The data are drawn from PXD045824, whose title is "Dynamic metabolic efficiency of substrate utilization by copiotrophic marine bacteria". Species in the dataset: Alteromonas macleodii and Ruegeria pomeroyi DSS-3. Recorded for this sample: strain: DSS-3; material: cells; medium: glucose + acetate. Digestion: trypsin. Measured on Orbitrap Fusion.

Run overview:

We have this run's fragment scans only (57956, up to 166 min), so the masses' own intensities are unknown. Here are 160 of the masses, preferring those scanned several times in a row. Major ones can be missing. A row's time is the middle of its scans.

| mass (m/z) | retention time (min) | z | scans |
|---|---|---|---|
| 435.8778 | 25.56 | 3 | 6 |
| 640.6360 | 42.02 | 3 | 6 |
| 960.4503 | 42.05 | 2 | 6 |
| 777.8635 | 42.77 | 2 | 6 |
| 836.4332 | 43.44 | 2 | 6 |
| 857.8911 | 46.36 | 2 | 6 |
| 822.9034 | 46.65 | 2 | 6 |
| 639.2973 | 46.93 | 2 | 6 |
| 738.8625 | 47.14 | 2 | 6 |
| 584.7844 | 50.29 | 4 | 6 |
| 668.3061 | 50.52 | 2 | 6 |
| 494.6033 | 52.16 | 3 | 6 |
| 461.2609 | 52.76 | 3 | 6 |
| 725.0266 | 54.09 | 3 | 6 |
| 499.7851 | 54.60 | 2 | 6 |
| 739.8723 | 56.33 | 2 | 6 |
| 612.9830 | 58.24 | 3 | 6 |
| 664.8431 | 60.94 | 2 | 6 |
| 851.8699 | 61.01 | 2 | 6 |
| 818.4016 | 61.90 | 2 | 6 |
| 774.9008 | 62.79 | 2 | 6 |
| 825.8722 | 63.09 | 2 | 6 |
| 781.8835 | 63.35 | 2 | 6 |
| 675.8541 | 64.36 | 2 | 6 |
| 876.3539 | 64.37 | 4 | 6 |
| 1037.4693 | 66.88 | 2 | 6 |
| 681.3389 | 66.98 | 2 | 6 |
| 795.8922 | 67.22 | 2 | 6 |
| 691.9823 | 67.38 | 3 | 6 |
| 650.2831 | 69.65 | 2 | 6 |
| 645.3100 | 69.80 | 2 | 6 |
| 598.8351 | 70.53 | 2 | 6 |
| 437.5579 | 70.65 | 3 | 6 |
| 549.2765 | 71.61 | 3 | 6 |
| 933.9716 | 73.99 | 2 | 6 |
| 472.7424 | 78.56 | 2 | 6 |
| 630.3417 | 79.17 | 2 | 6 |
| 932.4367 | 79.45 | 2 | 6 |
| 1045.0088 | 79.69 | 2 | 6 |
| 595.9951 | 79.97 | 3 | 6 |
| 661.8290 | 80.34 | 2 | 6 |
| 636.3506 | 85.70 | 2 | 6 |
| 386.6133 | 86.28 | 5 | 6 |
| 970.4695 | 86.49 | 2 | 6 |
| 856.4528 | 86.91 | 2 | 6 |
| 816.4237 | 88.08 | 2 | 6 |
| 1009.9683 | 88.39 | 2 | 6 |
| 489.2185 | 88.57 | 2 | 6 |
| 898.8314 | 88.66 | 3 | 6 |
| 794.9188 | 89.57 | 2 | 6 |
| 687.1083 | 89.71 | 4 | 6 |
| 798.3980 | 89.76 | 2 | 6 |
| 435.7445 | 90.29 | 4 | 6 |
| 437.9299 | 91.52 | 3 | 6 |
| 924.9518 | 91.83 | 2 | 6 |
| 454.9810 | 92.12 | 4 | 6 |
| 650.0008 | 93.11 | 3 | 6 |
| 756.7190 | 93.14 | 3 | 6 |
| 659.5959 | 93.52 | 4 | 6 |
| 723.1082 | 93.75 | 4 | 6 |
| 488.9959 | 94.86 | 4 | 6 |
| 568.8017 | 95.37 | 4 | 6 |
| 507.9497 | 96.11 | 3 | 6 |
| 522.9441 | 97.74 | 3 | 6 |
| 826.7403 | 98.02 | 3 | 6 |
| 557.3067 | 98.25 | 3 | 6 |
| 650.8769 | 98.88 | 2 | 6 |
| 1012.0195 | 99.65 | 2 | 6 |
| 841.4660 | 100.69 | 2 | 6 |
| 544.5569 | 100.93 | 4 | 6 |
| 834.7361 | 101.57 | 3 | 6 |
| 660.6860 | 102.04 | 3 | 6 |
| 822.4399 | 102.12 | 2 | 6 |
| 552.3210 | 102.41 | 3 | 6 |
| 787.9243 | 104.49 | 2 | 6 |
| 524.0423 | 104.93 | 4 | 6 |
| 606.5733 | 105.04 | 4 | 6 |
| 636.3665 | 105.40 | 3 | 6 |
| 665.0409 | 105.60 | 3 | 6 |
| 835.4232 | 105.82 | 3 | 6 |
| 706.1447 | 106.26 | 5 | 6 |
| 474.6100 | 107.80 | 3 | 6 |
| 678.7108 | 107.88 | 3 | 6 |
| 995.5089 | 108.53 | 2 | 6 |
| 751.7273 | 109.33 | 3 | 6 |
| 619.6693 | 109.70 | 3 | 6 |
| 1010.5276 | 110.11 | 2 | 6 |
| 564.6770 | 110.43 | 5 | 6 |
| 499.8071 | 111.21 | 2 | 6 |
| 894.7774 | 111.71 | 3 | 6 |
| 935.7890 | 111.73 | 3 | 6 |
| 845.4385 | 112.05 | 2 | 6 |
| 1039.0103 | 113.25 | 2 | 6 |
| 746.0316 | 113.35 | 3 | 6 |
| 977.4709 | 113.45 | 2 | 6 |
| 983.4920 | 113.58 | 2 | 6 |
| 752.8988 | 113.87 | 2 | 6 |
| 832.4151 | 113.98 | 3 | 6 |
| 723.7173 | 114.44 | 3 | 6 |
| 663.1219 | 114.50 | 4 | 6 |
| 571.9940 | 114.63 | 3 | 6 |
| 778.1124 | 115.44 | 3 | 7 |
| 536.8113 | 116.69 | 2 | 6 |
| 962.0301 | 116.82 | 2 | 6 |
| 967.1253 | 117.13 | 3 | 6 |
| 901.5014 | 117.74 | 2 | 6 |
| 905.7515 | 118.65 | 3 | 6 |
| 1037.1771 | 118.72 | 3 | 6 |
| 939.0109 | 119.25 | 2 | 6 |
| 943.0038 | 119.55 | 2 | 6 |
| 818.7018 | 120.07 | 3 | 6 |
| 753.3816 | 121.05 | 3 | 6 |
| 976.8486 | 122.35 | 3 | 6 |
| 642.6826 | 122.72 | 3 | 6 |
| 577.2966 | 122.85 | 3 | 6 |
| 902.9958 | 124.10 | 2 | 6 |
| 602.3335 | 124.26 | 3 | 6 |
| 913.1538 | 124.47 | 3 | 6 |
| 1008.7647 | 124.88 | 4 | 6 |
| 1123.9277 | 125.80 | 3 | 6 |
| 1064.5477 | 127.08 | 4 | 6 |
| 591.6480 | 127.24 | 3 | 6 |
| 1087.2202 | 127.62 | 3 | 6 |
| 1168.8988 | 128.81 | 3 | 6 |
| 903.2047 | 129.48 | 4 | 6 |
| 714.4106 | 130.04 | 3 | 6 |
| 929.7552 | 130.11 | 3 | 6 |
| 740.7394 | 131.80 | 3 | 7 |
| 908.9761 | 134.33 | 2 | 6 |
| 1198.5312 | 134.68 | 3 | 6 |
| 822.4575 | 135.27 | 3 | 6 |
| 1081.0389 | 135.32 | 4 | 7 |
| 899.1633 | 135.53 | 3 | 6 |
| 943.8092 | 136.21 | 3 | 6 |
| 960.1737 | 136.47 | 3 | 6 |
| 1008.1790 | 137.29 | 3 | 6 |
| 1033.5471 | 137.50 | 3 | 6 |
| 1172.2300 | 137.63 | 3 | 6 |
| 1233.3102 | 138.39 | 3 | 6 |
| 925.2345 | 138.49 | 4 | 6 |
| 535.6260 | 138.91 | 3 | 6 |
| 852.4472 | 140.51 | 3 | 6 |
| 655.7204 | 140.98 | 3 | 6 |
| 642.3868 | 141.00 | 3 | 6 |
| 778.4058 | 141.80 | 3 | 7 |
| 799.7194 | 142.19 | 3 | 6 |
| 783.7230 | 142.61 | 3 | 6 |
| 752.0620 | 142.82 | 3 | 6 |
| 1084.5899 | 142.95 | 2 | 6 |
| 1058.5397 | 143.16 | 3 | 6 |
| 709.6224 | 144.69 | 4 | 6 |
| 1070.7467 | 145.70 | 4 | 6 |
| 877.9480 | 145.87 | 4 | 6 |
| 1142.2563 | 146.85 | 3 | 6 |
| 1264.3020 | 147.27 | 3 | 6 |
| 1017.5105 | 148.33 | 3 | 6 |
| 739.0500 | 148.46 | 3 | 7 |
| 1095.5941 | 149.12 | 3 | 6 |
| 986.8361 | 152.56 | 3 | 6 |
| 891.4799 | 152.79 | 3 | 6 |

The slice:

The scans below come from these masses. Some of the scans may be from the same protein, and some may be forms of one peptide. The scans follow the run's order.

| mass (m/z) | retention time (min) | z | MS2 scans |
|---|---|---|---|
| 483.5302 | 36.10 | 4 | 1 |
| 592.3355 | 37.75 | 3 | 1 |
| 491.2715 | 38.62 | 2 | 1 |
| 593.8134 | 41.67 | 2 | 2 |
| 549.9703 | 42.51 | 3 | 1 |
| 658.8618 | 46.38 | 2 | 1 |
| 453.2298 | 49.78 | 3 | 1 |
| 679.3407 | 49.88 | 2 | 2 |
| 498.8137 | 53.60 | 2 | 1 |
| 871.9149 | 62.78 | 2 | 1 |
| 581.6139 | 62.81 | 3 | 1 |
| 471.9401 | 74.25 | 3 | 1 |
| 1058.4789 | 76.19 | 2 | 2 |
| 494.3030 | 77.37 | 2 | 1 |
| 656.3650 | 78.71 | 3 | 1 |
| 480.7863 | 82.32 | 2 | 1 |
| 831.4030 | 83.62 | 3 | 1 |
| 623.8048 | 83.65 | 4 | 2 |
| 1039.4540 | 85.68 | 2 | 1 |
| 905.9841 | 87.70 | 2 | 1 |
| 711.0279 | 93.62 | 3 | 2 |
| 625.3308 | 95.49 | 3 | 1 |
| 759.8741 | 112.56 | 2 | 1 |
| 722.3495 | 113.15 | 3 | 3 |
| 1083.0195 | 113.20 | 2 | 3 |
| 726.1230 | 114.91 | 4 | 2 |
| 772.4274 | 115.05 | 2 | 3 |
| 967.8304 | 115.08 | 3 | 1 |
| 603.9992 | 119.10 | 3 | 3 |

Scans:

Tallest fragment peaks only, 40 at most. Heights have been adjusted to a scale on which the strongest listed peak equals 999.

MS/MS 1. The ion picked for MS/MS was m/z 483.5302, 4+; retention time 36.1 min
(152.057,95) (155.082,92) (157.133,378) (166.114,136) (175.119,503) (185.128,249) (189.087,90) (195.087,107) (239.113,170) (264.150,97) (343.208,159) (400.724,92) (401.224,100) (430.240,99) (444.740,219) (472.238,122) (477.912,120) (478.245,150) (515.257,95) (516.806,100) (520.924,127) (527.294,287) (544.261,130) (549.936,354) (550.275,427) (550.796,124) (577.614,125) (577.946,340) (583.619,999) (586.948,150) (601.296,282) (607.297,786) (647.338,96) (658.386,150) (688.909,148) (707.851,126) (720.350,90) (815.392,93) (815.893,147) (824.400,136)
Best candidate: RKTPPARPQVTTAPSPAR
Confidence: strong
From: Uncharacterized protein (SPO1978, Q5LRZ2)
Annotation:
- y1, 175.12
- y5, 527.29
- y3, 343.21
- b12-H2O++, 658.39
- b9++, 516.81
- y4, 430.24
- y5++, 264.15

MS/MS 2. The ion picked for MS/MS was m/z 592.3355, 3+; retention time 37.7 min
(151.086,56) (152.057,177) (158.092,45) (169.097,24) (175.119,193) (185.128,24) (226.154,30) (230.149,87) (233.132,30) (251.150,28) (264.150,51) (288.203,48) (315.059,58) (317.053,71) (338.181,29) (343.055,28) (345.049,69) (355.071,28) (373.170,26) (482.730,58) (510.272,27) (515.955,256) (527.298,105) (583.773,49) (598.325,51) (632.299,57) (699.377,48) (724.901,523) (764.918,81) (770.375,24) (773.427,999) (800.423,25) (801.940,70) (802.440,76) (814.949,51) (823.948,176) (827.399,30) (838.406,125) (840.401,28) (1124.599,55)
Against scan 1, this peptide measures about 156.11 Da lighter. The peaks in common include that scan's y1, y5 and y5++.
Best candidate: KTPPARPQVTTAPSPAR
Confidence: very strong
From: Uncharacterized protein (SPO1978, Q5LRZ2)
Annotation:
- y15++, 773.43
- y14++, 724.90
- y15+++, 515.96
- y1, 175.12
- y16++, 823.95
- y5, 527.30
- b2, 230.15
- y15-NH3++, 764.92
- y11, 1124.60
- y5++, 264.15
- y6, 598.33
- y16-H2O++, 814.95
- y7, 699.38
- y1-NH3, 158.09
- y5-NH3, 510.27
- y8, 800.42
- int PA, 169.10

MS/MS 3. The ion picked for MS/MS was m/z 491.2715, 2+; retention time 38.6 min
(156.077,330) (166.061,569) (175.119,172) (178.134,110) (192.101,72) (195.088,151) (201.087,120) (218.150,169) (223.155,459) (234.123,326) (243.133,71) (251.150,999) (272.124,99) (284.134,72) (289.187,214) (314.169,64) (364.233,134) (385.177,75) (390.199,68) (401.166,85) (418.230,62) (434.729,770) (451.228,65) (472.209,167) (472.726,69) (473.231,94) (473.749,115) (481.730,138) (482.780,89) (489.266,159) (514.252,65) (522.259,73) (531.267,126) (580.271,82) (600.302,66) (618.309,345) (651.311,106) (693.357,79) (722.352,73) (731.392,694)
Best candidate: IHIEAEAAK
Confidence: very strong
From: Gamma-glutamyltranspeptidase, putative (SPO3411, Q5LN01)
Annotation:
- b2, 251.15
- y8++, 434.73
- y7, 731.39
- a2, 223.16
- y6, 618.31
- y3, 289.19
- y2, 218.15
- y5, 489.27
- b3, 364.23
- int EA, 201.09
- int AEA, 272.12
- int EAEA, 401.17
- b6, 693.36
- int IE, 243.13
- y6-H2O, 600.30
- int HIEA, 451.23
- int IEA, 314.17
- y4, 418.23

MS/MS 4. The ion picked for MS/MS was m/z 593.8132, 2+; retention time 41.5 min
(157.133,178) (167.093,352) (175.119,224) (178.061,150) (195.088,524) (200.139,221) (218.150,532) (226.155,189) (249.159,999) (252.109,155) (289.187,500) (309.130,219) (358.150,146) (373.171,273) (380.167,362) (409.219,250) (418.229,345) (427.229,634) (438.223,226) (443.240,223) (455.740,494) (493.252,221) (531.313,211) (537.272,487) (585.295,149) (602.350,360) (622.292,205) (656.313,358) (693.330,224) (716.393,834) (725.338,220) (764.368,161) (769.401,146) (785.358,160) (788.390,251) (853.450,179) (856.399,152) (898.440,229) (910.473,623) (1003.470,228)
Best candidate: LYGHNAIEAAK
Confidence: very strong
From: Co-chaperone DjlA N-terminal domain-containing protein (SPO1310, Q5LTV2)
Annotation:
- a2, 249.16
- y7, 716.39
- y8++, 427.23
- y9, 910.47
- y2, 218.15
- int GH, 195.09
- y3, 289.19
- y9++, 455.74
- y10++, 537.27
- int GHNA, 380.17
- y6, 602.35
- b6, 656.31
- int GH-CO, 167.09
- y4, 418.23
- b8, 898.44
- y2-H2O, 200.14
- int GHN, 309.13
- y5, 531.31
- y8, 853.45
- int HN, 252.11
- parent-NH3++, 585.30
- b7, 769.40
- int YGH, 358.15

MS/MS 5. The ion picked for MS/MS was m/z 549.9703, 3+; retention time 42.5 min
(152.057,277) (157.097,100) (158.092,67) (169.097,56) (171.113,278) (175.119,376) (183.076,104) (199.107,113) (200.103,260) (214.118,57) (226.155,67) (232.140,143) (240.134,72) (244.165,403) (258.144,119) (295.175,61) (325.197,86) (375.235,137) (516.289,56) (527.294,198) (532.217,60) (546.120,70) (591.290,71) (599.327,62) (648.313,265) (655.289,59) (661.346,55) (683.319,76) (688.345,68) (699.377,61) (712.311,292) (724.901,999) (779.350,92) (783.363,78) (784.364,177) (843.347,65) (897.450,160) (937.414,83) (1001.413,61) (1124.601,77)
Best candidate: TPPARPQVTTAPSPAR picked at isotope +1
Confidence: moderate
From: Uncharacterized protein (SPO1978, Q5LRZ2), if the peptide is right
Annotation:
- y14++, 724.90
- y1, 175.12
- a2, 171.11
- y5, 527.29
- b2, 199.11
- y3-H2O, 325.20
- y11, 1124.60
- y1-NH3, 158.09
- y7, 699.38
- b10-H2O++, 516.29

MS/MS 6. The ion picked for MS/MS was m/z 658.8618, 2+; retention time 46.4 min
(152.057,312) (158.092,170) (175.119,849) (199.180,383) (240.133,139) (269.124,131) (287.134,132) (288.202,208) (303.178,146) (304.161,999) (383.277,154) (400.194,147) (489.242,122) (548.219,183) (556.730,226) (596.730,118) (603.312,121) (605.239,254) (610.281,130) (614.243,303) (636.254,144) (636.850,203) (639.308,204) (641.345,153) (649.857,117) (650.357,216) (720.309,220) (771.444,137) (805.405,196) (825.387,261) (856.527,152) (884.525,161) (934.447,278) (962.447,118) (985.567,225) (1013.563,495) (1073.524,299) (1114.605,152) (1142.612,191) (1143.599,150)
Best candidate: LIRETTGLEER
Confidence: very strong
From: Co-chaperone DjlA N-terminal domain-containing protein (SPO1310, Q5LTV2)
Annotation:
- y2, 304.16
- y1, 175.12
- b9, 1013.56
- a2, 199.18
- y9-NH3, 1073.52
- y8, 934.45
- a9, 985.57
- y7, 805.41
- b10, 1142.61
- y1-NH3, 158.09
- b8, 884.53
- b3, 383.28
- a8, 856.53
- a10, 1114.61
- b7, 771.44
- y2-NH3, 287.13
- y5, 603.31
- parent-H2O++, 649.86

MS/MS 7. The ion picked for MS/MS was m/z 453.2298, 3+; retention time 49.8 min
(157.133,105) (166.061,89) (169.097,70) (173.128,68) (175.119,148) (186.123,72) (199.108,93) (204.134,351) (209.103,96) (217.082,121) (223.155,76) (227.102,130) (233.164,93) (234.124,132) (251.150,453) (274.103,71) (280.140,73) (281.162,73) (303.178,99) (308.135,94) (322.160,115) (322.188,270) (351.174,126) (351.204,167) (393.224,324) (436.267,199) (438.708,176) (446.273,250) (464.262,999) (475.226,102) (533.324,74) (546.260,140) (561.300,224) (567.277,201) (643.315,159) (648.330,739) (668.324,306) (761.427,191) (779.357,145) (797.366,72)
Best candidate: LHAAAPETDTFGK
Confidence: very strong
From: Co-chaperone DjlA N-terminal domain-containing protein (SPO1310, Q5LTV2)
Annotation:
- b5, 464.26
- b2, 251.15
- y2, 204.13
- b4, 393.22
- y6, 668.32
- b3, 322.19
- y5, 567.28
- a5, 436.27
- y8-H2O++, 438.71
- y3, 351.20
- y7-H2O, 779.36
- int PE, 227.10
- int TD, 217.08
- int HA, 209.10
- int PE-CO, 199.11
- a2, 223.16
- b6++, 281.16
- int HAA, 280.14
- y2-H2O, 186.12
- y7, 797.37
- int AP, 169.10

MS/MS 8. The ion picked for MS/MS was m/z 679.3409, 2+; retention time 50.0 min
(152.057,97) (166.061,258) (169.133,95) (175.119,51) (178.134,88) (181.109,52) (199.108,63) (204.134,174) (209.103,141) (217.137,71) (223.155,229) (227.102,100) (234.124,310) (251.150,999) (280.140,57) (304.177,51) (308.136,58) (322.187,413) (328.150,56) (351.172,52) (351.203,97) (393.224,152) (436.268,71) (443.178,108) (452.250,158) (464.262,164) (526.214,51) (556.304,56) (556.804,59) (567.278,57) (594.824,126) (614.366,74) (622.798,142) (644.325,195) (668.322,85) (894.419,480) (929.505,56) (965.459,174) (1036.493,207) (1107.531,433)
The same neutral mass as scan 7, at another charge and at about the same time. The peaks in common include scan 7's b2, b3, b4, b5, y2, y3, y5 and y6.
Best candidate: LHAAAPETDTFGK
Confidence: very strong
From: Co-chaperone DjlA N-terminal domain-containing protein (SPO1310, Q5LTV2)
Annotation:
- b2, 251.15
- y8, 894.42
- y11, 1107.53
- b3, 322.19
- a2, 223.16
- y10, 1036.49
- y9, 965.46
- y2, 204.13
- b5, 464.26
- y4, 452.25
- b4, 393.22
- y12++, 622.80
- int HA, 209.10
- int PETD, 443.18
- int PE, 227.10
- y3, 351.20
- y6, 668.32
- a5, 436.27
- int PE-CO, 199.11
- y5, 567.28
- int HAA, 280.14
- int PET, 328.15
- int HA-CO, 181.11
- b3-H2O, 304.18

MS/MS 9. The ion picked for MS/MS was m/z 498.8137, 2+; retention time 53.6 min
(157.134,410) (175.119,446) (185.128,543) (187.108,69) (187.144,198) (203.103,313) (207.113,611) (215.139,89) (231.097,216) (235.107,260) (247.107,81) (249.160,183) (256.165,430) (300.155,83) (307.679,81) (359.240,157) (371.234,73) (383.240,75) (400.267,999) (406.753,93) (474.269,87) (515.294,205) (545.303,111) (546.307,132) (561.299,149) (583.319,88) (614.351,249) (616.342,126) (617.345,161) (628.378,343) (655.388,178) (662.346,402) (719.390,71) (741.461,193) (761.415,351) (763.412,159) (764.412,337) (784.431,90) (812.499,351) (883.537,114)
Best candidate: LAALIDPKR
Confidence: very strong
From: Gamma-glutamyltranspeptidase, putative (SPO3411, Q5LN01)
Annotation:
- y3, 400.27
- b2, 185.13
- y1, 175.12
- b3, 256.17
- a2, 157.13
- y7, 812.50
- y5, 628.38
- y4, 515.29
- y6, 741.46
- y8, 883.54
- y7++, 406.75
- y3-NH3, 383.24
- y6++, 371.23
Probable second peptide in the scan: AYVTSDALR/2 at m/z 498.26, with b2 235.11, y3 359.24, y4 474.27, y5 561.30, y6 662.35, y7 761.42

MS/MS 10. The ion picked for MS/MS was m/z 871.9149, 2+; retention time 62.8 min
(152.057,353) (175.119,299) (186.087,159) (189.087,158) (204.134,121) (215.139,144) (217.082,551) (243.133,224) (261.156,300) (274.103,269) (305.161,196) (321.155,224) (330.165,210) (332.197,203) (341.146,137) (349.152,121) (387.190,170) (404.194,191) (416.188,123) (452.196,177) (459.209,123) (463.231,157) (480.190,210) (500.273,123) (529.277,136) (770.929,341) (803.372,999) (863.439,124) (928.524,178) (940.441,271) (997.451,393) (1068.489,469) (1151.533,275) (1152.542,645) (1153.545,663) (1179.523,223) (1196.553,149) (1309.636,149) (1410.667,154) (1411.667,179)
Best candidate: GAGFTLQAGHPNEMAGGK
Confidence: very strong
From: Gamma-glutamyltranspeptidase, putative (SPO3411, Q5LN01)
Annotation:
- y8, 803.37
- y11, 1068.49
- y10, 997.45
- y3, 261.16
- y9, 940.44
- y12-NH3, 1179.52
- y4, 332.20
- b14, 1411.67
- b3, 186.09
- y5, 463.23
- y14, 1410.67
- y13, 1309.64
- y12, 1196.55
- int TL, 215.14
- int PNE, 341.15
- b6-H2O, 529.28
- b5-H2O, 416.19
- y2, 204.13

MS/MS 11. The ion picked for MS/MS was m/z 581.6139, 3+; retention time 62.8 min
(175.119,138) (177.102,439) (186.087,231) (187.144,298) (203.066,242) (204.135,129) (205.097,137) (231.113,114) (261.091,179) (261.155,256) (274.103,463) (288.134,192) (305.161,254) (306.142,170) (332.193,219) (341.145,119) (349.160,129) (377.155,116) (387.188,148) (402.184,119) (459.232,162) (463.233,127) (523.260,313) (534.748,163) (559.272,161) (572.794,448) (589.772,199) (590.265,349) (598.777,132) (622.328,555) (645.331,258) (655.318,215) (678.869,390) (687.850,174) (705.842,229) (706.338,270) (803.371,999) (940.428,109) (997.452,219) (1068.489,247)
The same neutral mass as scan 10, in a different charge state and at about the same time. Recurring here: scan 10's y2, y3, y4, y5, y8, y9, y10 and y11.
Best candidate: GAGFTLQAGHPNEMAGGK
Confidence: very strong
From: Gamma-glutamyltranspeptidase, putative (SPO3411, Q5LN01)
Annotation:
- y8, 803.37
- int GF-CO, 177.10
- y12-NH3++, 590.27
- y14++ iso1, 706.34
- y3, 261.16
- y11, 1068.49
- b3, 186.09
- y14++, 705.84
- y4, 332.19
- y10, 997.45
- y13++, 655.32
- y12-H2O++, 589.77
- int GFT-H2O, 288.13
- int EM, 261.09
- int GFT, 306.14
- y11++, 534.75
- int GF, 205.10
- y12++, 598.78
- y2, 204.14
- int HPN, 349.16
- y5, 463.23
- int PNE, 341.15
- y9, 940.43

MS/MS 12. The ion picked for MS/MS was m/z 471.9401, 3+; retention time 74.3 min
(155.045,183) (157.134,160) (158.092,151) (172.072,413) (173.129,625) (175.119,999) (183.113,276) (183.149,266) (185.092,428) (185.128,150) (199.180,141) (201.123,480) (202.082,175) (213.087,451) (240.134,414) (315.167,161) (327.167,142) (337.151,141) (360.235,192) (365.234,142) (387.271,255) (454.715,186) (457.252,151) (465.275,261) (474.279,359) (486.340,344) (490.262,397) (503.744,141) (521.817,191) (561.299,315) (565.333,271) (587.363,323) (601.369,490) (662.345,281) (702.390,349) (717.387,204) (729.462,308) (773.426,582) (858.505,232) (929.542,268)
Best candidate: GNLSLAEKDVLVR
Confidence: very strong
From: Transporter, AcrB/AcrD/AcrF family (SPO2332, Q5LR00)
Annotation:
- y1, 175.12
- y5, 601.37
- b2, 172.07
- y4, 486.34
- y6, 729.46
- y10++, 565.33
- y8, 929.54
- y8++, 465.28
- y3, 387.27
- y7, 858.51
- y9++, 521.82
- b2-NH3, 155.05
- int NLS, 315.17
- y1-NH3, 158.09
- y6++, 365.23
Probable second peptide in the scan: DPINSLADLNGKR/3 at m/z 471.59, with b2 213.09, y3 360.24, y4 474.28, y5 587.36, y6 702.39, y7 773.43

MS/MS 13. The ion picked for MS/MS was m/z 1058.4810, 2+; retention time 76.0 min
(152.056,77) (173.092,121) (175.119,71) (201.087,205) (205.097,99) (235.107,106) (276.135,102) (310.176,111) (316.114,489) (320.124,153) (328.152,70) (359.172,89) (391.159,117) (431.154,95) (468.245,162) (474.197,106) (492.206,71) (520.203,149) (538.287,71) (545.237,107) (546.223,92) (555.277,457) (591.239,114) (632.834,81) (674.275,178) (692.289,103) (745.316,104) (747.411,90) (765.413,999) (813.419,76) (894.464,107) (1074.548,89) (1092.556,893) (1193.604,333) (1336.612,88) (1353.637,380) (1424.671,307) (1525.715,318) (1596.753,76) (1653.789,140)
Best candidate: AEDFGATAC[+57.0215]TPTEPISGTYK
Confidence: very strong
From: Gamma-glutamyltranspeptidase, putative (SPO3411, Q5LN01)
Annotation:
- y7, 765.41
- y10, 1092.56
- b3, 316.11
- y5, 555.28
- y12, 1353.64
- y11, 1193.60
- y14, 1525.72
- y13, 1424.67
- b2, 201.09
- b7-H2O, 674.28
- y4, 468.25
- int DFG, 320.12
- b5, 520.20
- y16, 1653.79
- a2, 173.09
- int DFGA, 391.16
- b6, 591.24
- y2, 310.18
- y8, 894.46
- b8-H2O, 745.32
- b7, 692.29
- int FGA, 276.14
- int FG, 205.10
- y10-H2O, 1074.55
- y12-NH3, 1336.61
- y15, 1596.75
- int PTEPI, 538.29
- a5, 492.21
- int PTE, 328.15

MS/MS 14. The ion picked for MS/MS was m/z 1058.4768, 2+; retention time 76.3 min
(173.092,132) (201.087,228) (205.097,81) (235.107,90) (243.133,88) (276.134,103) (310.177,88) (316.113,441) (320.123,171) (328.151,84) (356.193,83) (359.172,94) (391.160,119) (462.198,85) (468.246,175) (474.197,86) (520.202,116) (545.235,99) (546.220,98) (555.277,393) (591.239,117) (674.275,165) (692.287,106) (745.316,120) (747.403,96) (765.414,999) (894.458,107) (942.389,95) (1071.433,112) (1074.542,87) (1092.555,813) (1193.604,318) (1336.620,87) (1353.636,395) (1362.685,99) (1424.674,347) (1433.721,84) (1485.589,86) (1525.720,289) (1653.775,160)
Same precursor as scan 13 and at about the same time. The peaks in common include scan 13's y7, y8, y10, y11, y12, y13, y14 and y16.
Best candidate: AEDFGATAC[+57.0215]TPTEPISGTYK
Confidence: very strong
From: Gamma-glutamyltranspeptidase, putative (SPO3411, Q5LN01)
Annotation:
- y7, 765.41
- y10, 1092.56
- b3, 316.11
- y12, 1353.64
- y5, 555.28
- y13, 1424.67
- y11, 1193.60
- y14, 1525.72
- b2, 201.09
- y4, 468.25
- int DFG, 320.12
- b7-H2O, 674.28
- y16, 1653.78
- a2, 173.09
- b8-H2O, 745.32
- int DFGA, 391.16
- b6, 591.24
- b5, 520.20
- y8, 894.46
- b7, 692.29
- int FGA, 276.13
- y7-H2O, 747.40
- y2, 310.18
- y10-H2O, 1074.54
- y12-NH3, 1336.62
- int PTE, 328.15
- int FG, 205.10

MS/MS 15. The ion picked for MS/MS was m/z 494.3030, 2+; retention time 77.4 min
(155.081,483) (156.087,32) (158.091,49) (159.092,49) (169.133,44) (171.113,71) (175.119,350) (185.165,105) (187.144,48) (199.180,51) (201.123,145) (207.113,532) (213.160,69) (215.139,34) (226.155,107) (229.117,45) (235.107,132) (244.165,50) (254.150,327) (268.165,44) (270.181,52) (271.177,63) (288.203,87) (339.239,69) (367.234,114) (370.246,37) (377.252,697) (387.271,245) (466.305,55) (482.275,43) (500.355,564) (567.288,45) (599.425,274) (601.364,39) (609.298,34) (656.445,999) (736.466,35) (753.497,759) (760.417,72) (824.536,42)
Best candidate: YAPGVLVIR
Confidence: very strong
From: Uncharacterized protein (SPO1978, Q5LRZ2)
Annotation:
- y6, 656.45
- y7, 753.50
- y7++, 377.25
- y4, 500.36
- a2, 207.11
- int PG, 155.08
- y1, 175.12
- int PGV, 254.15
- y5, 599.43
- y3, 387.27
- b2, 235.11
- int PGVL, 367.23
- int VL-CO, 185.17
- y2, 288.20
- int VL, 213.16
- y2-NH3, 271.18
- int PGVLV, 466.31
- int GVL, 270.18
- y1-NH3, 158.09
- y8, 824.54
- y3-NH3, 370.25
- y7-NH3, 736.47
- int PG iso1, 156.09

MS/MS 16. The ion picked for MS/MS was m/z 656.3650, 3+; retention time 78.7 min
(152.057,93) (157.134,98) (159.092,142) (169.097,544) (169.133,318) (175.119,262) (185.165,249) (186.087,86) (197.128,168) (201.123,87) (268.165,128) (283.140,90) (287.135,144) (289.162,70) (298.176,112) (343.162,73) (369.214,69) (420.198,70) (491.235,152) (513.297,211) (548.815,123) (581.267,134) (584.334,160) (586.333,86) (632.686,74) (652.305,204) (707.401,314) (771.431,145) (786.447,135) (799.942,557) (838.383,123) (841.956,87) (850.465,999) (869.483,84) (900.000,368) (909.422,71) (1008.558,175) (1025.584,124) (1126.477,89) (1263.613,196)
Best candidate: APVTGQVFAAPGQAEVLRR
Confidence: very strong
From: Gamma-glutamyltranspeptidase, putative (SPO3411, Q5LN01)
Annotation:
- y16++, 850.47
- y15++, 799.94
- b2, 169.10
- y17++, 900.00
- int PV-CO, 169.13
- y13++, 707.40
- y1, 175.12
- y9++, 513.30
- y9-NH3, 1008.56
- int PV, 197.13
- y11++, 584.33
- y14++, 771.43
- int TGQ, 287.14
- b3, 268.17
- y9, 1025.58
- y10++, 548.82
- int PVT, 298.18
- int PGQ, 283.14
- y16-NH3++, 841.96
- int VT, 201.12
- int GQ, 186.09
- y18+++, 632.69
- b4, 369.21
Probable second peptide in the scan: LVPNAHAPTGVAWAYENR/3 at m/z 656.00, with y2 289.16, y4 581.27, y5 652.31, y6 838.38, y7 909.42, y11 1263.61

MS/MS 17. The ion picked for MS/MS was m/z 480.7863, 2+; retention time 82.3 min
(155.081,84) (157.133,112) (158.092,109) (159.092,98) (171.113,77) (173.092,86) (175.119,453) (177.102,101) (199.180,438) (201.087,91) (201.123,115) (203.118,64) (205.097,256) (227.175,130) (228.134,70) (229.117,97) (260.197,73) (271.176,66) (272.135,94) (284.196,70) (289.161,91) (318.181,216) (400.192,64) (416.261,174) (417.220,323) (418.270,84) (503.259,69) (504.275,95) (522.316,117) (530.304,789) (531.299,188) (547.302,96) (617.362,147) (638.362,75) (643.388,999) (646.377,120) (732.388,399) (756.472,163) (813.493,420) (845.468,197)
Best candidate: FGILLQNR
Confidence: very strong
From: Gamma-glutamyltranspeptidase, putative (SPO3411, Q5LN01)
Annotation:
- y5, 643.39
- y4, 530.30
- y1, 175.12
- int IL-CO, 199.18
- y7, 813.49
- y3, 417.22
- b2, 205.10
- b3, 318.18
- y6, 756.47
- int IL, 227.18
- y1-NH3, 158.09
- a2, 177.10
- y2-NH3, 272.14
- y2, 289.16
- int GI, 171.11
- int GIL, 284.20
- y3-NH3, 400.19

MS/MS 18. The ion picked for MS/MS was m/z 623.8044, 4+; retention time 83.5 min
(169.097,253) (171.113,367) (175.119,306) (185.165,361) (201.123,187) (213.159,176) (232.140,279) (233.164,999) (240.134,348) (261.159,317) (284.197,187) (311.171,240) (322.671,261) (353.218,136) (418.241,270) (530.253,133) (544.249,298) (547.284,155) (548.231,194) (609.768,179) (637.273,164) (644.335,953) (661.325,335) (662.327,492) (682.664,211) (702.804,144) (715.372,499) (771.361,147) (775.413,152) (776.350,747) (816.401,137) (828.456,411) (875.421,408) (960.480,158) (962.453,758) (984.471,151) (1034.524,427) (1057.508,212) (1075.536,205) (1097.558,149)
Best candidate: FLADPDHTDRLDHMLAPETAAR
Confidence: strong
From: Gamma-glutamyltranspeptidase, putative (SPO3411, Q5LN01)
Annotation:
- a2, 233.16
- y6, 644.34
- y7, 715.37
- y8, 828.46
- b2, 261.16
- y1, 175.12
- y4, 418.24
- y6++, 322.67
- y18+++, 682.66
- y5, 547.28
- y5-NH3, 530.25

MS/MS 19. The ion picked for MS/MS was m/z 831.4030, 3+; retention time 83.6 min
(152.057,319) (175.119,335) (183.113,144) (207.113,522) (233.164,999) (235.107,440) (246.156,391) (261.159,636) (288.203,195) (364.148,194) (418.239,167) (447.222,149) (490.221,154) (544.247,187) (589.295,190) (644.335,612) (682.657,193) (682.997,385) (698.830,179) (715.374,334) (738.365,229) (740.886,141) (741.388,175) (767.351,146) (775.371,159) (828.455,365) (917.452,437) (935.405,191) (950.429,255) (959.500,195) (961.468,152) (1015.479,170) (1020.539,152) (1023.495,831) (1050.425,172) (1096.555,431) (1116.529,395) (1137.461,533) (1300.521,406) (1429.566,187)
Same neutral mass as scan 18, in a different charge state and at about the same time. Recurring here: that scan's b2, y1, y4, y6, y7 and y8.
Best candidate: FLADPDHTDRLDHMLAPETAAR
Confidence: very strong
From: Gamma-glutamyltranspeptidase, putative (SPO3411, Q5LN01)
Annotation:
- a2, 233.16
- y18++, 1023.50
- b2, 261.16
- y6, 644.34
- y16++, 917.45
- y10, 1096.56
- y20++, 1116.53
- y2, 246.16
- y8, 828.46
- y1, 175.12
- y7, 715.37
- y9, 959.50
- b12++, 698.83
- y13++ iso1, 741.39
- y4, 418.24
- b4, 447.22
- b13++, 767.35
- y13++, 740.89

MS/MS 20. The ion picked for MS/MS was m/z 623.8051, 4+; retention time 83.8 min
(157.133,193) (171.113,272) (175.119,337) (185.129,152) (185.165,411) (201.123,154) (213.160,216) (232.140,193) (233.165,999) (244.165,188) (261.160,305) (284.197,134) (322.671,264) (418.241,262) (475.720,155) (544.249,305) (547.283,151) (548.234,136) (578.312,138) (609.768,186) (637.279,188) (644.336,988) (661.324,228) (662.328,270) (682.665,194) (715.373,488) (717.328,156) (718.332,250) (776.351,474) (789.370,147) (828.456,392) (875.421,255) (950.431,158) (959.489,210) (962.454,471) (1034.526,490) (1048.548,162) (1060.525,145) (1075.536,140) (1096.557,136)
The same precursor as scan 18 and at about the same time. Shared peaks include scan 18's y1, y4, y5, y6, y6++, y7, y8 and y18+++.
Best candidate: FLADPDHTDRLDHMLAPETAAR
Confidence: strong
From: Gamma-glutamyltranspeptidase, putative (SPO3411, Q5LN01)
Annotation:
- a2, 233.17
- y6, 644.34
- y7, 715.37
- y8, 828.46
- y1, 175.12
- b2, 261.16
- y6++, 322.67
- y4, 418.24
- y9, 959.49
- y18+++, 682.67
- int LA-CO, 157.13
- int LA, 185.13
- y5, 547.28
- y10, 1096.56

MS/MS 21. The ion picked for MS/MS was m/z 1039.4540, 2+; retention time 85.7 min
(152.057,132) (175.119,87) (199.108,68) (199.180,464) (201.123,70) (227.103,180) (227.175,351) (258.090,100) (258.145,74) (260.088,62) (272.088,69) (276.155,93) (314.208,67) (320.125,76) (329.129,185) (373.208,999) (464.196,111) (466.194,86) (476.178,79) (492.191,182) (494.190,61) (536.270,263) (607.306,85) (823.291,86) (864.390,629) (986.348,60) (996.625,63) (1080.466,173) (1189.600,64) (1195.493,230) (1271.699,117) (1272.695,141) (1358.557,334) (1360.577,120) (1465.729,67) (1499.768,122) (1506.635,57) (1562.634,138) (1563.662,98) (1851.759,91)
Best candidate: LLSSDGFYDSEPC[+57.0215]AYPEK
Confidence: very strong
From: Uncharacterized protein (SPO1978, Q5LRZ2)
Annotation:
- y3, 373.21
- y7, 864.39
- a2, 199.18
- b2, 227.18
- y11, 1358.56
- y4, 536.27
- y10, 1195.49
- int PC[+57.0215]A, 329.13
- int PC[+57.0215]AY, 492.19
- int EP, 227.10
- y9, 1080.47
- y13, 1562.63
- int PC[+57.0215], 258.09
- y2, 276.16
- y5, 607.31
- int DGF, 320.13
- y2-H2O, 258.15
- int LS, 201.12
- int EP-CO, 199.11
- b3, 314.21
- int SDG, 260.09

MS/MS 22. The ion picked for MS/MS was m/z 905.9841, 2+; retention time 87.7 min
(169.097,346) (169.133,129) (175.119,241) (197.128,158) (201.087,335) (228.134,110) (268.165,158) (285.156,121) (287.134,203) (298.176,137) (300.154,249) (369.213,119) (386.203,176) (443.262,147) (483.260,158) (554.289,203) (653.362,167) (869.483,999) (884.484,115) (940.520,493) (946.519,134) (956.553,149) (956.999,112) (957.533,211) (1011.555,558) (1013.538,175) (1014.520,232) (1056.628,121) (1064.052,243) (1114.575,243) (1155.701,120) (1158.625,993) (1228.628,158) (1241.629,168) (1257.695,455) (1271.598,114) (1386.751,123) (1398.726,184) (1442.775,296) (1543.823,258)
Relative to scan 16, the neutral mass is about 156.12 Da lighter. The peaks in common include that scan's b2, b3, b4 and y1. Moved by the same mass: scan 16's y9 to 869.48 (y8 here).
Best candidate: APVTGQVFAAPGQAEVLR
Confidence: strong
From: Gamma-glutamyltranspeptidase, putative (SPO3411, Q5LN01)
Annotation:
- y8, 869.48
- y11, 1158.63
- y10, 1011.56
- y9, 940.52
- y12, 1257.70
- b2, 169.10
- int AE, 201.09
- y14, 1442.78
- y15, 1543.82
- int AEV, 300.15
- y1, 175.12
- int TGQ, 287.13
- b6, 554.29
- int VTGQ, 386.20
- b7, 653.36
- b3, 268.17
- int PV, 197.13
- int PVTGQ, 483.26
- int PVT, 298.18
- int PV-CO, 169.13
- int GQV, 285.16
- b4, 369.21
- int QV, 228.13

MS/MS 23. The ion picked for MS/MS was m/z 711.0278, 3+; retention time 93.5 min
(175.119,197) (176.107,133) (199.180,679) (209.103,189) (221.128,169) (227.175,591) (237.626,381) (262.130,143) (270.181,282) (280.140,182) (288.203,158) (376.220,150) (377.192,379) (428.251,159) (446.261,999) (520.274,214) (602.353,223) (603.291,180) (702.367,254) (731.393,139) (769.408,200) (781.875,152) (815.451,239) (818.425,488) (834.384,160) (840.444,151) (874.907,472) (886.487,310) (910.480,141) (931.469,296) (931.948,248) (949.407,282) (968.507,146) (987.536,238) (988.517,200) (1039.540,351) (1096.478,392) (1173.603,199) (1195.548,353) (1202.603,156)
Best candidate: GVLLGEYRPADADDEIEIR
Confidence: strong
From: Transporter, AcrB/AcrD/AcrF family (SPO2332, Q5LR00)
Annotation:
- y15++, 874.91
- b3, 270.18
- y1, 175.12
- y2, 288.20
- y13++, 781.88

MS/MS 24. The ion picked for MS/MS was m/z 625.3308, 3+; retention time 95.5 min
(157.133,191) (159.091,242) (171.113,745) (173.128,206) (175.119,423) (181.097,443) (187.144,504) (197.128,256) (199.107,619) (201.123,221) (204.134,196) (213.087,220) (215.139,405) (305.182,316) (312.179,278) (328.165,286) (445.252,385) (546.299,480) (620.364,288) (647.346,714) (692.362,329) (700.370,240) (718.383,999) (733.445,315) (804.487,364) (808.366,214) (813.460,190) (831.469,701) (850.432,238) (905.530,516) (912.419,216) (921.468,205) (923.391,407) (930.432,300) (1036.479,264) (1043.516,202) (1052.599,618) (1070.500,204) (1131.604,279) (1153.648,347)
Best candidate: IKGDDWNTLLATTAQAR
Confidence: strong
From: Transporter, AcrB/AcrD/AcrF family (SPO2332, Q5LR00)
Annotation:
- y7, 718.38
- y6, 647.35
- y8, 831.47
- b4-NH3++, 199.11
- int TL-CO, 187.14
- y5, 546.30
- y1, 175.12
- int TL, 215.14
- y4, 445.25
- b8, 930.43
- int TL-H2O, 197.13
- immonium W, 159.09
- y7-H2O, 700.37
- b16++, 850.43
- b8-H2O, 912.42
- b9, 1043.52
- y8-H2O, 813.46

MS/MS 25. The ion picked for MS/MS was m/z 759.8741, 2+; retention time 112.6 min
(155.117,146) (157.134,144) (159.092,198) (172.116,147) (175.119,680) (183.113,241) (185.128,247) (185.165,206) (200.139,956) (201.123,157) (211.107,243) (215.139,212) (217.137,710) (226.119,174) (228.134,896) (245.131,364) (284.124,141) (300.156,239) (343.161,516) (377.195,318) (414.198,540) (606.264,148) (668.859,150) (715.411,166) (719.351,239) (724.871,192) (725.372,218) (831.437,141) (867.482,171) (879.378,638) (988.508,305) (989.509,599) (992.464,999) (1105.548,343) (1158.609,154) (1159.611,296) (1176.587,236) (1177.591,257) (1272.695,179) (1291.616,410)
Best candidate: NLDAILC[+57.0215]LNDMAR
Confidence: very strong
From: Uncharacterized protein (SPO1978, Q5LRZ2)
Annotation:
- y8, 992.46
- a2, 200.14
- b2, 228.13
- y1, 175.12
- y7, 879.38
- b4, 414.20
- b3, 343.16
- y11, 1291.62
- y9, 1105.55
- y3, 377.20
- y10 iso1, 1177.59
- int AI, 185.13
- b2-NH3, 211.11
- y6, 719.35
- int LDA, 300.16
- y10, 1176.59
- y5, 606.26
- int AI-CO, 157.13

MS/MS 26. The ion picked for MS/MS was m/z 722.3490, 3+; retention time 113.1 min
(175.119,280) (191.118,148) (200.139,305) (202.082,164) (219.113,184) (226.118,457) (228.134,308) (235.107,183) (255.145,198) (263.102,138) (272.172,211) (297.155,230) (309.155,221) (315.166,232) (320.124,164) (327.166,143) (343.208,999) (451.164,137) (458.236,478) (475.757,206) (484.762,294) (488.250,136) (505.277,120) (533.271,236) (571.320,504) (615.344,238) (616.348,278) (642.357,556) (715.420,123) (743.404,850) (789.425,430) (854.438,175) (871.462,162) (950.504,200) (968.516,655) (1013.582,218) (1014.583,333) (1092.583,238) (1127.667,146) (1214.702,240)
Best candidate: FASNLVDFGMDPQTAIDAPR
Confidence: very strong
From: Gamma-glutamyltranspeptidase, putative (SPO3411, Q5LN01)
Annotation:
- y3, 343.21
- y7, 743.40
- y9, 968.52
- y6, 642.36
- y5, 571.32
- y4, 458.24
- int PQ, 226.12
- int NL, 228.13
- int NL-CO, 200.14
- y9++, 484.76
- y1, 175.12
- b5, 533.27
- int SNL, 315.17
- int SNL-H2O, 297.16
- int PQT-H2O, 309.16
- y2, 272.17
- y9-H2O++, 475.76
- y9-H2O, 950.50
- y2-NH3, 255.15
- b2, 219.11
- int DF-CO, 235.11
- y8-NH3, 854.44
- int DFG, 320.12
- int SN, 202.08
- y8, 871.46
- a2, 191.12
- int PQT, 327.17
- int DF, 263.10
- int DFGM, 451.16
- a5, 505.28

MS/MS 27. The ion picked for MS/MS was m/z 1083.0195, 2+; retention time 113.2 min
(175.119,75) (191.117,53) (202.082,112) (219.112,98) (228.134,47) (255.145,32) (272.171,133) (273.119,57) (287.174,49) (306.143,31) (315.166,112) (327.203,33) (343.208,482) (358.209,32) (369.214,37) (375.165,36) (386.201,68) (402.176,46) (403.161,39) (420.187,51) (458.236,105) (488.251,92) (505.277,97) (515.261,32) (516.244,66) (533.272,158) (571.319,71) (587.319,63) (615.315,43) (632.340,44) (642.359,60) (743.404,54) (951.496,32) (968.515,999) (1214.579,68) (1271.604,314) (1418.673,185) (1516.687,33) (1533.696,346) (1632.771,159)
The same neutral mass as scan 26, at another charge and at about the same time. The peaks in common include that scan's y1, y2, y3, y4, y5, y6, y7 and y9.
Best candidate: FASNLVDFGMDPQTAIDAPR
Confidence: very strong
From: Gamma-glutamyltranspeptidase, putative (SPO3411, Q5LN01)
Annotation:
- y9, 968.52
- y3, 343.21
- y14, 1533.70
- y12, 1271.60
- y13, 1418.67
- y15, 1632.77
- b5, 533.27
- y2, 272.17
- int SNL, 315.17
- int SN, 202.08
- y4, 458.24
- b2, 219.11
- a5, 505.28
- y1, 175.12
- y5, 571.32
- int ASNL, 386.20
- y11, 1214.58
- b5-NH3, 516.24
- y6, 642.36
- int ASN, 273.12
- y7, 743.40
- a2, 191.12
- b4, 420.19
- int NL, 228.13
- b4-H2O, 402.18
- b6, 632.34
- b6-NH3, 615.32
- b4-NH3, 403.16
- int NLV, 327.20
- y9-NH3, 951.50
- y2-NH3, 255.15
- b5-H2O, 515.26
- b3, 306.14

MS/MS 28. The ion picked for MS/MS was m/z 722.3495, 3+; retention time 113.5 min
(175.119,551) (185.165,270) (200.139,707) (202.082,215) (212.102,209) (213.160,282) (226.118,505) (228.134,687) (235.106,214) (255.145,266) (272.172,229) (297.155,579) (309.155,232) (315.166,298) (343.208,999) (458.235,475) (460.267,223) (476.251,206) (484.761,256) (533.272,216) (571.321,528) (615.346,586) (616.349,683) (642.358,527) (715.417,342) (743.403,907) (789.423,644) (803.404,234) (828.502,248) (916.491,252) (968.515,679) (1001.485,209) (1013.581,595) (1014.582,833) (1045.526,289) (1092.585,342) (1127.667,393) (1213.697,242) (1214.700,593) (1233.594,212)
The same precursor as scan 26 and at about the same time. The peaks in common include scan 26's y2, y3, y4, y5, y6, y7, y9 and y9++.
Best candidate: FASNLVDFGMDPQTAIDAPR
Confidence: strong
From: Gamma-glutamyltranspeptidase, putative (SPO3411, Q5LN01)
Annotation:
- y3, 343.21
- y7, 743.40
- y9, 968.52
- int SNL-H2O, 297.16
- y1, 175.12
- y5, 571.32
- y6, 642.36
- y4, 458.24
- int SNL, 315.17
- y2-NH3, 255.15
- y9++, 484.76
- y2, 272.17
- b5, 533.27
- y9-NH3++, 476.25

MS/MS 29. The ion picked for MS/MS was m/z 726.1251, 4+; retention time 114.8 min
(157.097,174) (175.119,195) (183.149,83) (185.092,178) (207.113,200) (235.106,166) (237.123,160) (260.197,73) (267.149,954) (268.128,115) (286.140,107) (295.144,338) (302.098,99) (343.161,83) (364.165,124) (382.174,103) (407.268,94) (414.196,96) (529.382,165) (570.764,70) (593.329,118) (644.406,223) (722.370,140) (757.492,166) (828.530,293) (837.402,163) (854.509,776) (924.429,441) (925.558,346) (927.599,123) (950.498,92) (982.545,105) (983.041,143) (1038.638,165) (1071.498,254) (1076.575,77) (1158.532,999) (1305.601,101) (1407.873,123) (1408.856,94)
Best candidate: SPTYATEGMC[+57.0215]ATSHPLAAQVALDLLKR
Confidence: strong
From: Gamma-glutamyltranspeptidase, putative (SPO3411, Q5LN01)
Annotation:
- y7, 828.53
- y5, 644.41
- y1, 175.12
- b2, 185.09
- a2, 157.10
- y6, 757.49
- y4, 529.38
- y9-NH3, 1038.64
- y18++ iso1, 983.04
- y13, 1407.87
- y8, 927.60
- b3-H2O, 268.13
- b3, 286.14
- y18++, 982.55
- y20++, 1076.58

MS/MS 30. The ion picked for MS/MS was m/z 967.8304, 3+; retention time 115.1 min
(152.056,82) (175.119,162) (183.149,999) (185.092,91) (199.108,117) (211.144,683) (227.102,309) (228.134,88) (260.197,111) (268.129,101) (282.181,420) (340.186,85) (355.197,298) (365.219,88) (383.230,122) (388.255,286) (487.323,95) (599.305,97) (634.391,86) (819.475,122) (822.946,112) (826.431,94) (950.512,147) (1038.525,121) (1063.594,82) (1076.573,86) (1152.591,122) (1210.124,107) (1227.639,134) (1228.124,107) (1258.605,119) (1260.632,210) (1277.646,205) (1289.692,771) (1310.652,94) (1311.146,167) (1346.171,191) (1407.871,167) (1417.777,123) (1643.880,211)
Best candidate: PLATTDNLNFGNPEKPEIMGQFVGAIK
Confidence: strong
From: Phosphoribosylformylglycinamidine synthase subunit PurL (purL, Q5LS98)
Annotation:
- a2, 183.15
- y12, 1289.69
- b2, 211.14
- b3, 282.18
- int PE, 227.10
- int PEK, 355.20
- y4, 388.26
- y15, 1643.88
- y25++, 1346.17
- y24++ iso1, 1311.15
- y9, 950.51
- y13, 1417.78
- b4, 383.23
- y8, 819.48
- y19++, 1038.53
- b12, 1258.61
- int PE-CO, 199.11
- y2, 260.20
- b6, 599.31
- y5, 487.32
- y24++, 1310.65
- b8, 826.43
- b4-H2O, 365.22
- int NL, 228.13
- y6, 634.39
- int PEI, 340.19
- y10, 1063.59

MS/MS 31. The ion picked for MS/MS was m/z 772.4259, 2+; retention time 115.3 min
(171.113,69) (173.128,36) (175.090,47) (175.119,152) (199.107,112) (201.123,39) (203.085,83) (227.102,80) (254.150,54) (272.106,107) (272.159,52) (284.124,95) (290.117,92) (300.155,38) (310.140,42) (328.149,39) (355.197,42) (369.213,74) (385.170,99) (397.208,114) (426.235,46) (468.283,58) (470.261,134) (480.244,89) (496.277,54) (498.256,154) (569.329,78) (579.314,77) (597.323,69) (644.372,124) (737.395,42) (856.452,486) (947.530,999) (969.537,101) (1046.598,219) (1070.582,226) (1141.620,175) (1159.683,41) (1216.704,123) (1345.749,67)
Best candidate: TPEGLVPLSNFITR
Confidence: very strong
From: Transporter, AcrB/AcrD/AcrF family (SPO2332, Q5LR00)
Annotation:
- y8, 947.53
- y9, 1046.60
- b5, 498.26
- y1, 175.12
- a5, 470.26
- y11, 1216.70
- int PEGL, 397.21
- b2, 199.11
- b4, 385.17
- int PEG, 284.12
- b5-H2O, 480.24
- int PE, 227.10
- a6, 569.33
- b6-H2O, 579.31
- b6, 597.32
- a2, 171.11
- y12, 1345.75
- int PEGLV, 496.28
- b3-H2O, 310.14
- y6, 737.40
- y10, 1159.68
- int LS, 201.12
- b3, 328.15
- a3, 300.16
- int LS-CO, 173.13
Probable second peptide in the scan: MASLATLPDQLLDR/2 at m/z 772.41, with b2 203.09, b3 290.12, y5 644.37, y7 856.45, y8 969.54, y9 1070.58, y10 1141.62

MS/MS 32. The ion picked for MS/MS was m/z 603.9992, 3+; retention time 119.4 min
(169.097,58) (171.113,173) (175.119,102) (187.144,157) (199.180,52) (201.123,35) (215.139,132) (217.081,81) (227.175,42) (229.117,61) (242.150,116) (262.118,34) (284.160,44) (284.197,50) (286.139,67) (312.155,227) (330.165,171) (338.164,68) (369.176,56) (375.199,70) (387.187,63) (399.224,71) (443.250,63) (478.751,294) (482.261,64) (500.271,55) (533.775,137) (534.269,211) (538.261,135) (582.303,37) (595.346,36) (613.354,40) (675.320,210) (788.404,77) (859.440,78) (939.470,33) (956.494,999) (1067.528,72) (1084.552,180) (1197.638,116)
Best candidate: LGLDTLLQPAIHYAER
Confidence: very strong
From: Gamma-glutamyltranspeptidase, putative (SPO3411, Q5LN01)
Annotation:
- y8, 956.49
- y8++, 478.75
- int LDT-H2O, 312.16
- y9-NH3++, 534.27
- y5, 675.32
- y9, 1084.55
- b2, 171.11
- int LDT, 330.17
- int TL-CO, 187.14
- y9-H2O++, 533.78
- y4, 538.26
- int TL, 215.14
- int LQ, 242.15
- y10, 1197.64
- y1, 175.12
- int DT, 217.08
- y7, 859.44
- y6, 788.40
- y9-NH3, 1067.53
- b4, 399.22
- y3, 375.20
- y5++, 338.16
- int GLD, 286.14
- b5-H2O, 482.26
- int LDTL, 443.25
- int GLDT, 387.19
- int LD, 229.12
- int PA, 169.10
- b5, 500.27
- int LL-CO, 199.18
- b3, 284.20
- int LL, 227.18
- b6, 613.35
- int PAIHY, 582.30
- b6-H2O, 595.35
- int LD-CO, 201.12
- y8-NH3, 939.47

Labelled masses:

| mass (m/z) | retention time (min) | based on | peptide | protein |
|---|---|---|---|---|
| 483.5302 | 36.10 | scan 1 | RKTPPARPQVTTAPSPAR | Uncharacterized protein (Q5LRZ2) |
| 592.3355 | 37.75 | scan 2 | KTPPARPQVTTAPSPAR | Uncharacterized protein (Q5LRZ2) |
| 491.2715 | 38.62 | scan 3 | IHIEAEAAK | Gamma-glutamyltranspeptidase, putative (Q5LN01) |
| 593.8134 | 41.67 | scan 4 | LYGHNAIEAAK | Co-chaperone DjlA N-terminal domain-containing protein (Q5LTV2) |
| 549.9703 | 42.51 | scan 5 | TPPARPQVTTAPSPAR picked at isotope +1 (uncertain) | Uncharacterized protein (Q5LRZ2), if the peptide is right |
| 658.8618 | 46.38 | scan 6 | LIRETTGLEER | Co-chaperone DjlA N-terminal domain-containing protein (Q5LTV2) |
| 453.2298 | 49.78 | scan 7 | LHAAAPETDTFGK | Co-chaperone DjlA N-terminal domain-containing protein (Q5LTV2) |
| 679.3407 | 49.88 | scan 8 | LHAAAPETDTFGK | Co-chaperone DjlA N-terminal domain-containing protein (Q5LTV2) |
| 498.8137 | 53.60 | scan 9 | LAALIDPKR | Gamma-glutamyltranspeptidase, putative (Q5LN01) |
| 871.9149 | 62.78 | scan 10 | GAGFTLQAGHPNEMAGGK | Gamma-glutamyltranspeptidase, putative (Q5LN01) |
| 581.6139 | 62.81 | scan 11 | GAGFTLQAGHPNEMAGGK | Gamma-glutamyltranspeptidase, putative (Q5LN01) |
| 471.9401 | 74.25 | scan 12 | GNLSLAEKDVLVR | Transporter, AcrB/AcrD/AcrF family (Q5LR00) |
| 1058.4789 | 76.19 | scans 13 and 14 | AEDFGATAC[+57.0215]TPTEPISGTYK | Gamma-glutamyltranspeptidase, putative (Q5LN01) |
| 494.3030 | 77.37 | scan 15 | YAPGVLVIR | Uncharacterized protein (Q5LRZ2) |
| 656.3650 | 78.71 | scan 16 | APVTGQVFAAPGQAEVLRR | Gamma-glutamyltranspeptidase, putative (Q5LN01) |
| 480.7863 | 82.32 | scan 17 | FGILLQNR | Gamma-glutamyltranspeptidase, putative (Q5LN01) |
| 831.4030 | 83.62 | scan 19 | FLADPDHTDRLDHMLAPETAAR | Gamma-glutamyltranspeptidase, putative (Q5LN01) |
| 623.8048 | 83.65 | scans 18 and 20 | FLADPDHTDRLDHMLAPETAAR | Gamma-glutamyltranspeptidase, putative (Q5LN01) |
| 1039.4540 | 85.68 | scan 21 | LLSSDGFYDSEPC[+57.0215]AYPEK | Uncharacterized protein (Q5LRZ2) |
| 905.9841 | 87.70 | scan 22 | APVTGQVFAAPGQAEVLR | Gamma-glutamyltranspeptidase, putative (Q5LN01) |
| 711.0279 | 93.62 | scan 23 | GVLLGEYRPADADDEIEIR | Transporter, AcrB/AcrD/AcrF family (Q5LR00) |
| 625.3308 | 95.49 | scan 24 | IKGDDWNTLLATTAQAR | Transporter, AcrB/AcrD/AcrF family (Q5LR00) |
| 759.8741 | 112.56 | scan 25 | NLDAILC[+57.0215]LNDMAR | Uncharacterized protein (Q5LRZ2) |
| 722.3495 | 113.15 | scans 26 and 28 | FASNLVDFGMDPQTAIDAPR | Gamma-glutamyltranspeptidase, putative (Q5LN01) |
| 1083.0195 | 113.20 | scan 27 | FASNLVDFGMDPQTAIDAPR | Gamma-glutamyltranspeptidase, putative (Q5LN01) |
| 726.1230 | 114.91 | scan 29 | SPTYATEGMC[+57.0215]ATSHPLAAQVALDLLKR | Gamma-glutamyltranspeptidase, putative (Q5LN01) |
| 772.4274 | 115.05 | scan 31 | TPEGLVPLSNFITR | Transporter, AcrB/AcrD/AcrF family (Q5LR00) |
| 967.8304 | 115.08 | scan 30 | PLATTDNLNFGNPEKPEIMGQFVGAIK | purL |
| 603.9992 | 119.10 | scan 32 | LGLDTLLQPAIHYAER | Gamma-glutamyltranspeptidase, putative (Q5LN01) |

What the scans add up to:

- Scans 1, 2, 15, 21 and 25: 5 peptides of Uncharacterized protein (SPO1978, Q5LRZ2). These scans cover residues 152-164, 284-301 and 343-369 of its 390 residues. Scan 5 may belong here too.
- Scans 3, 9, 10, 11, 13, 14, 16, 17, 18, 19, 20, 22, 26, 27, 28, 29 and 32: 11 peptides of Gamma-glutamyltranspeptidase, putative (SPO3411, Q5LN01). These scans cover residues 10-36, 130-145, 178-196, 227-246, 285-293, 302-332, 380-405 and 441-460 of its 525 residues.
- Scans 4, 6, 7 and 8: 3 peptides of Co-chaperone DjlA N-terminal domain-containing protein (SPO1310, Q5LTV2). These scans cover residues 55-65 and 73-96 of its 147 residues.
- Scans 12, 23, 24 and 31: 4 peptides of Transporter, AcrB/AcrD/AcrF family (SPO2332, Q5LR00). These scans cover residues 640-652, 773-789, 841-859 and 879-892 of its 1259 residues.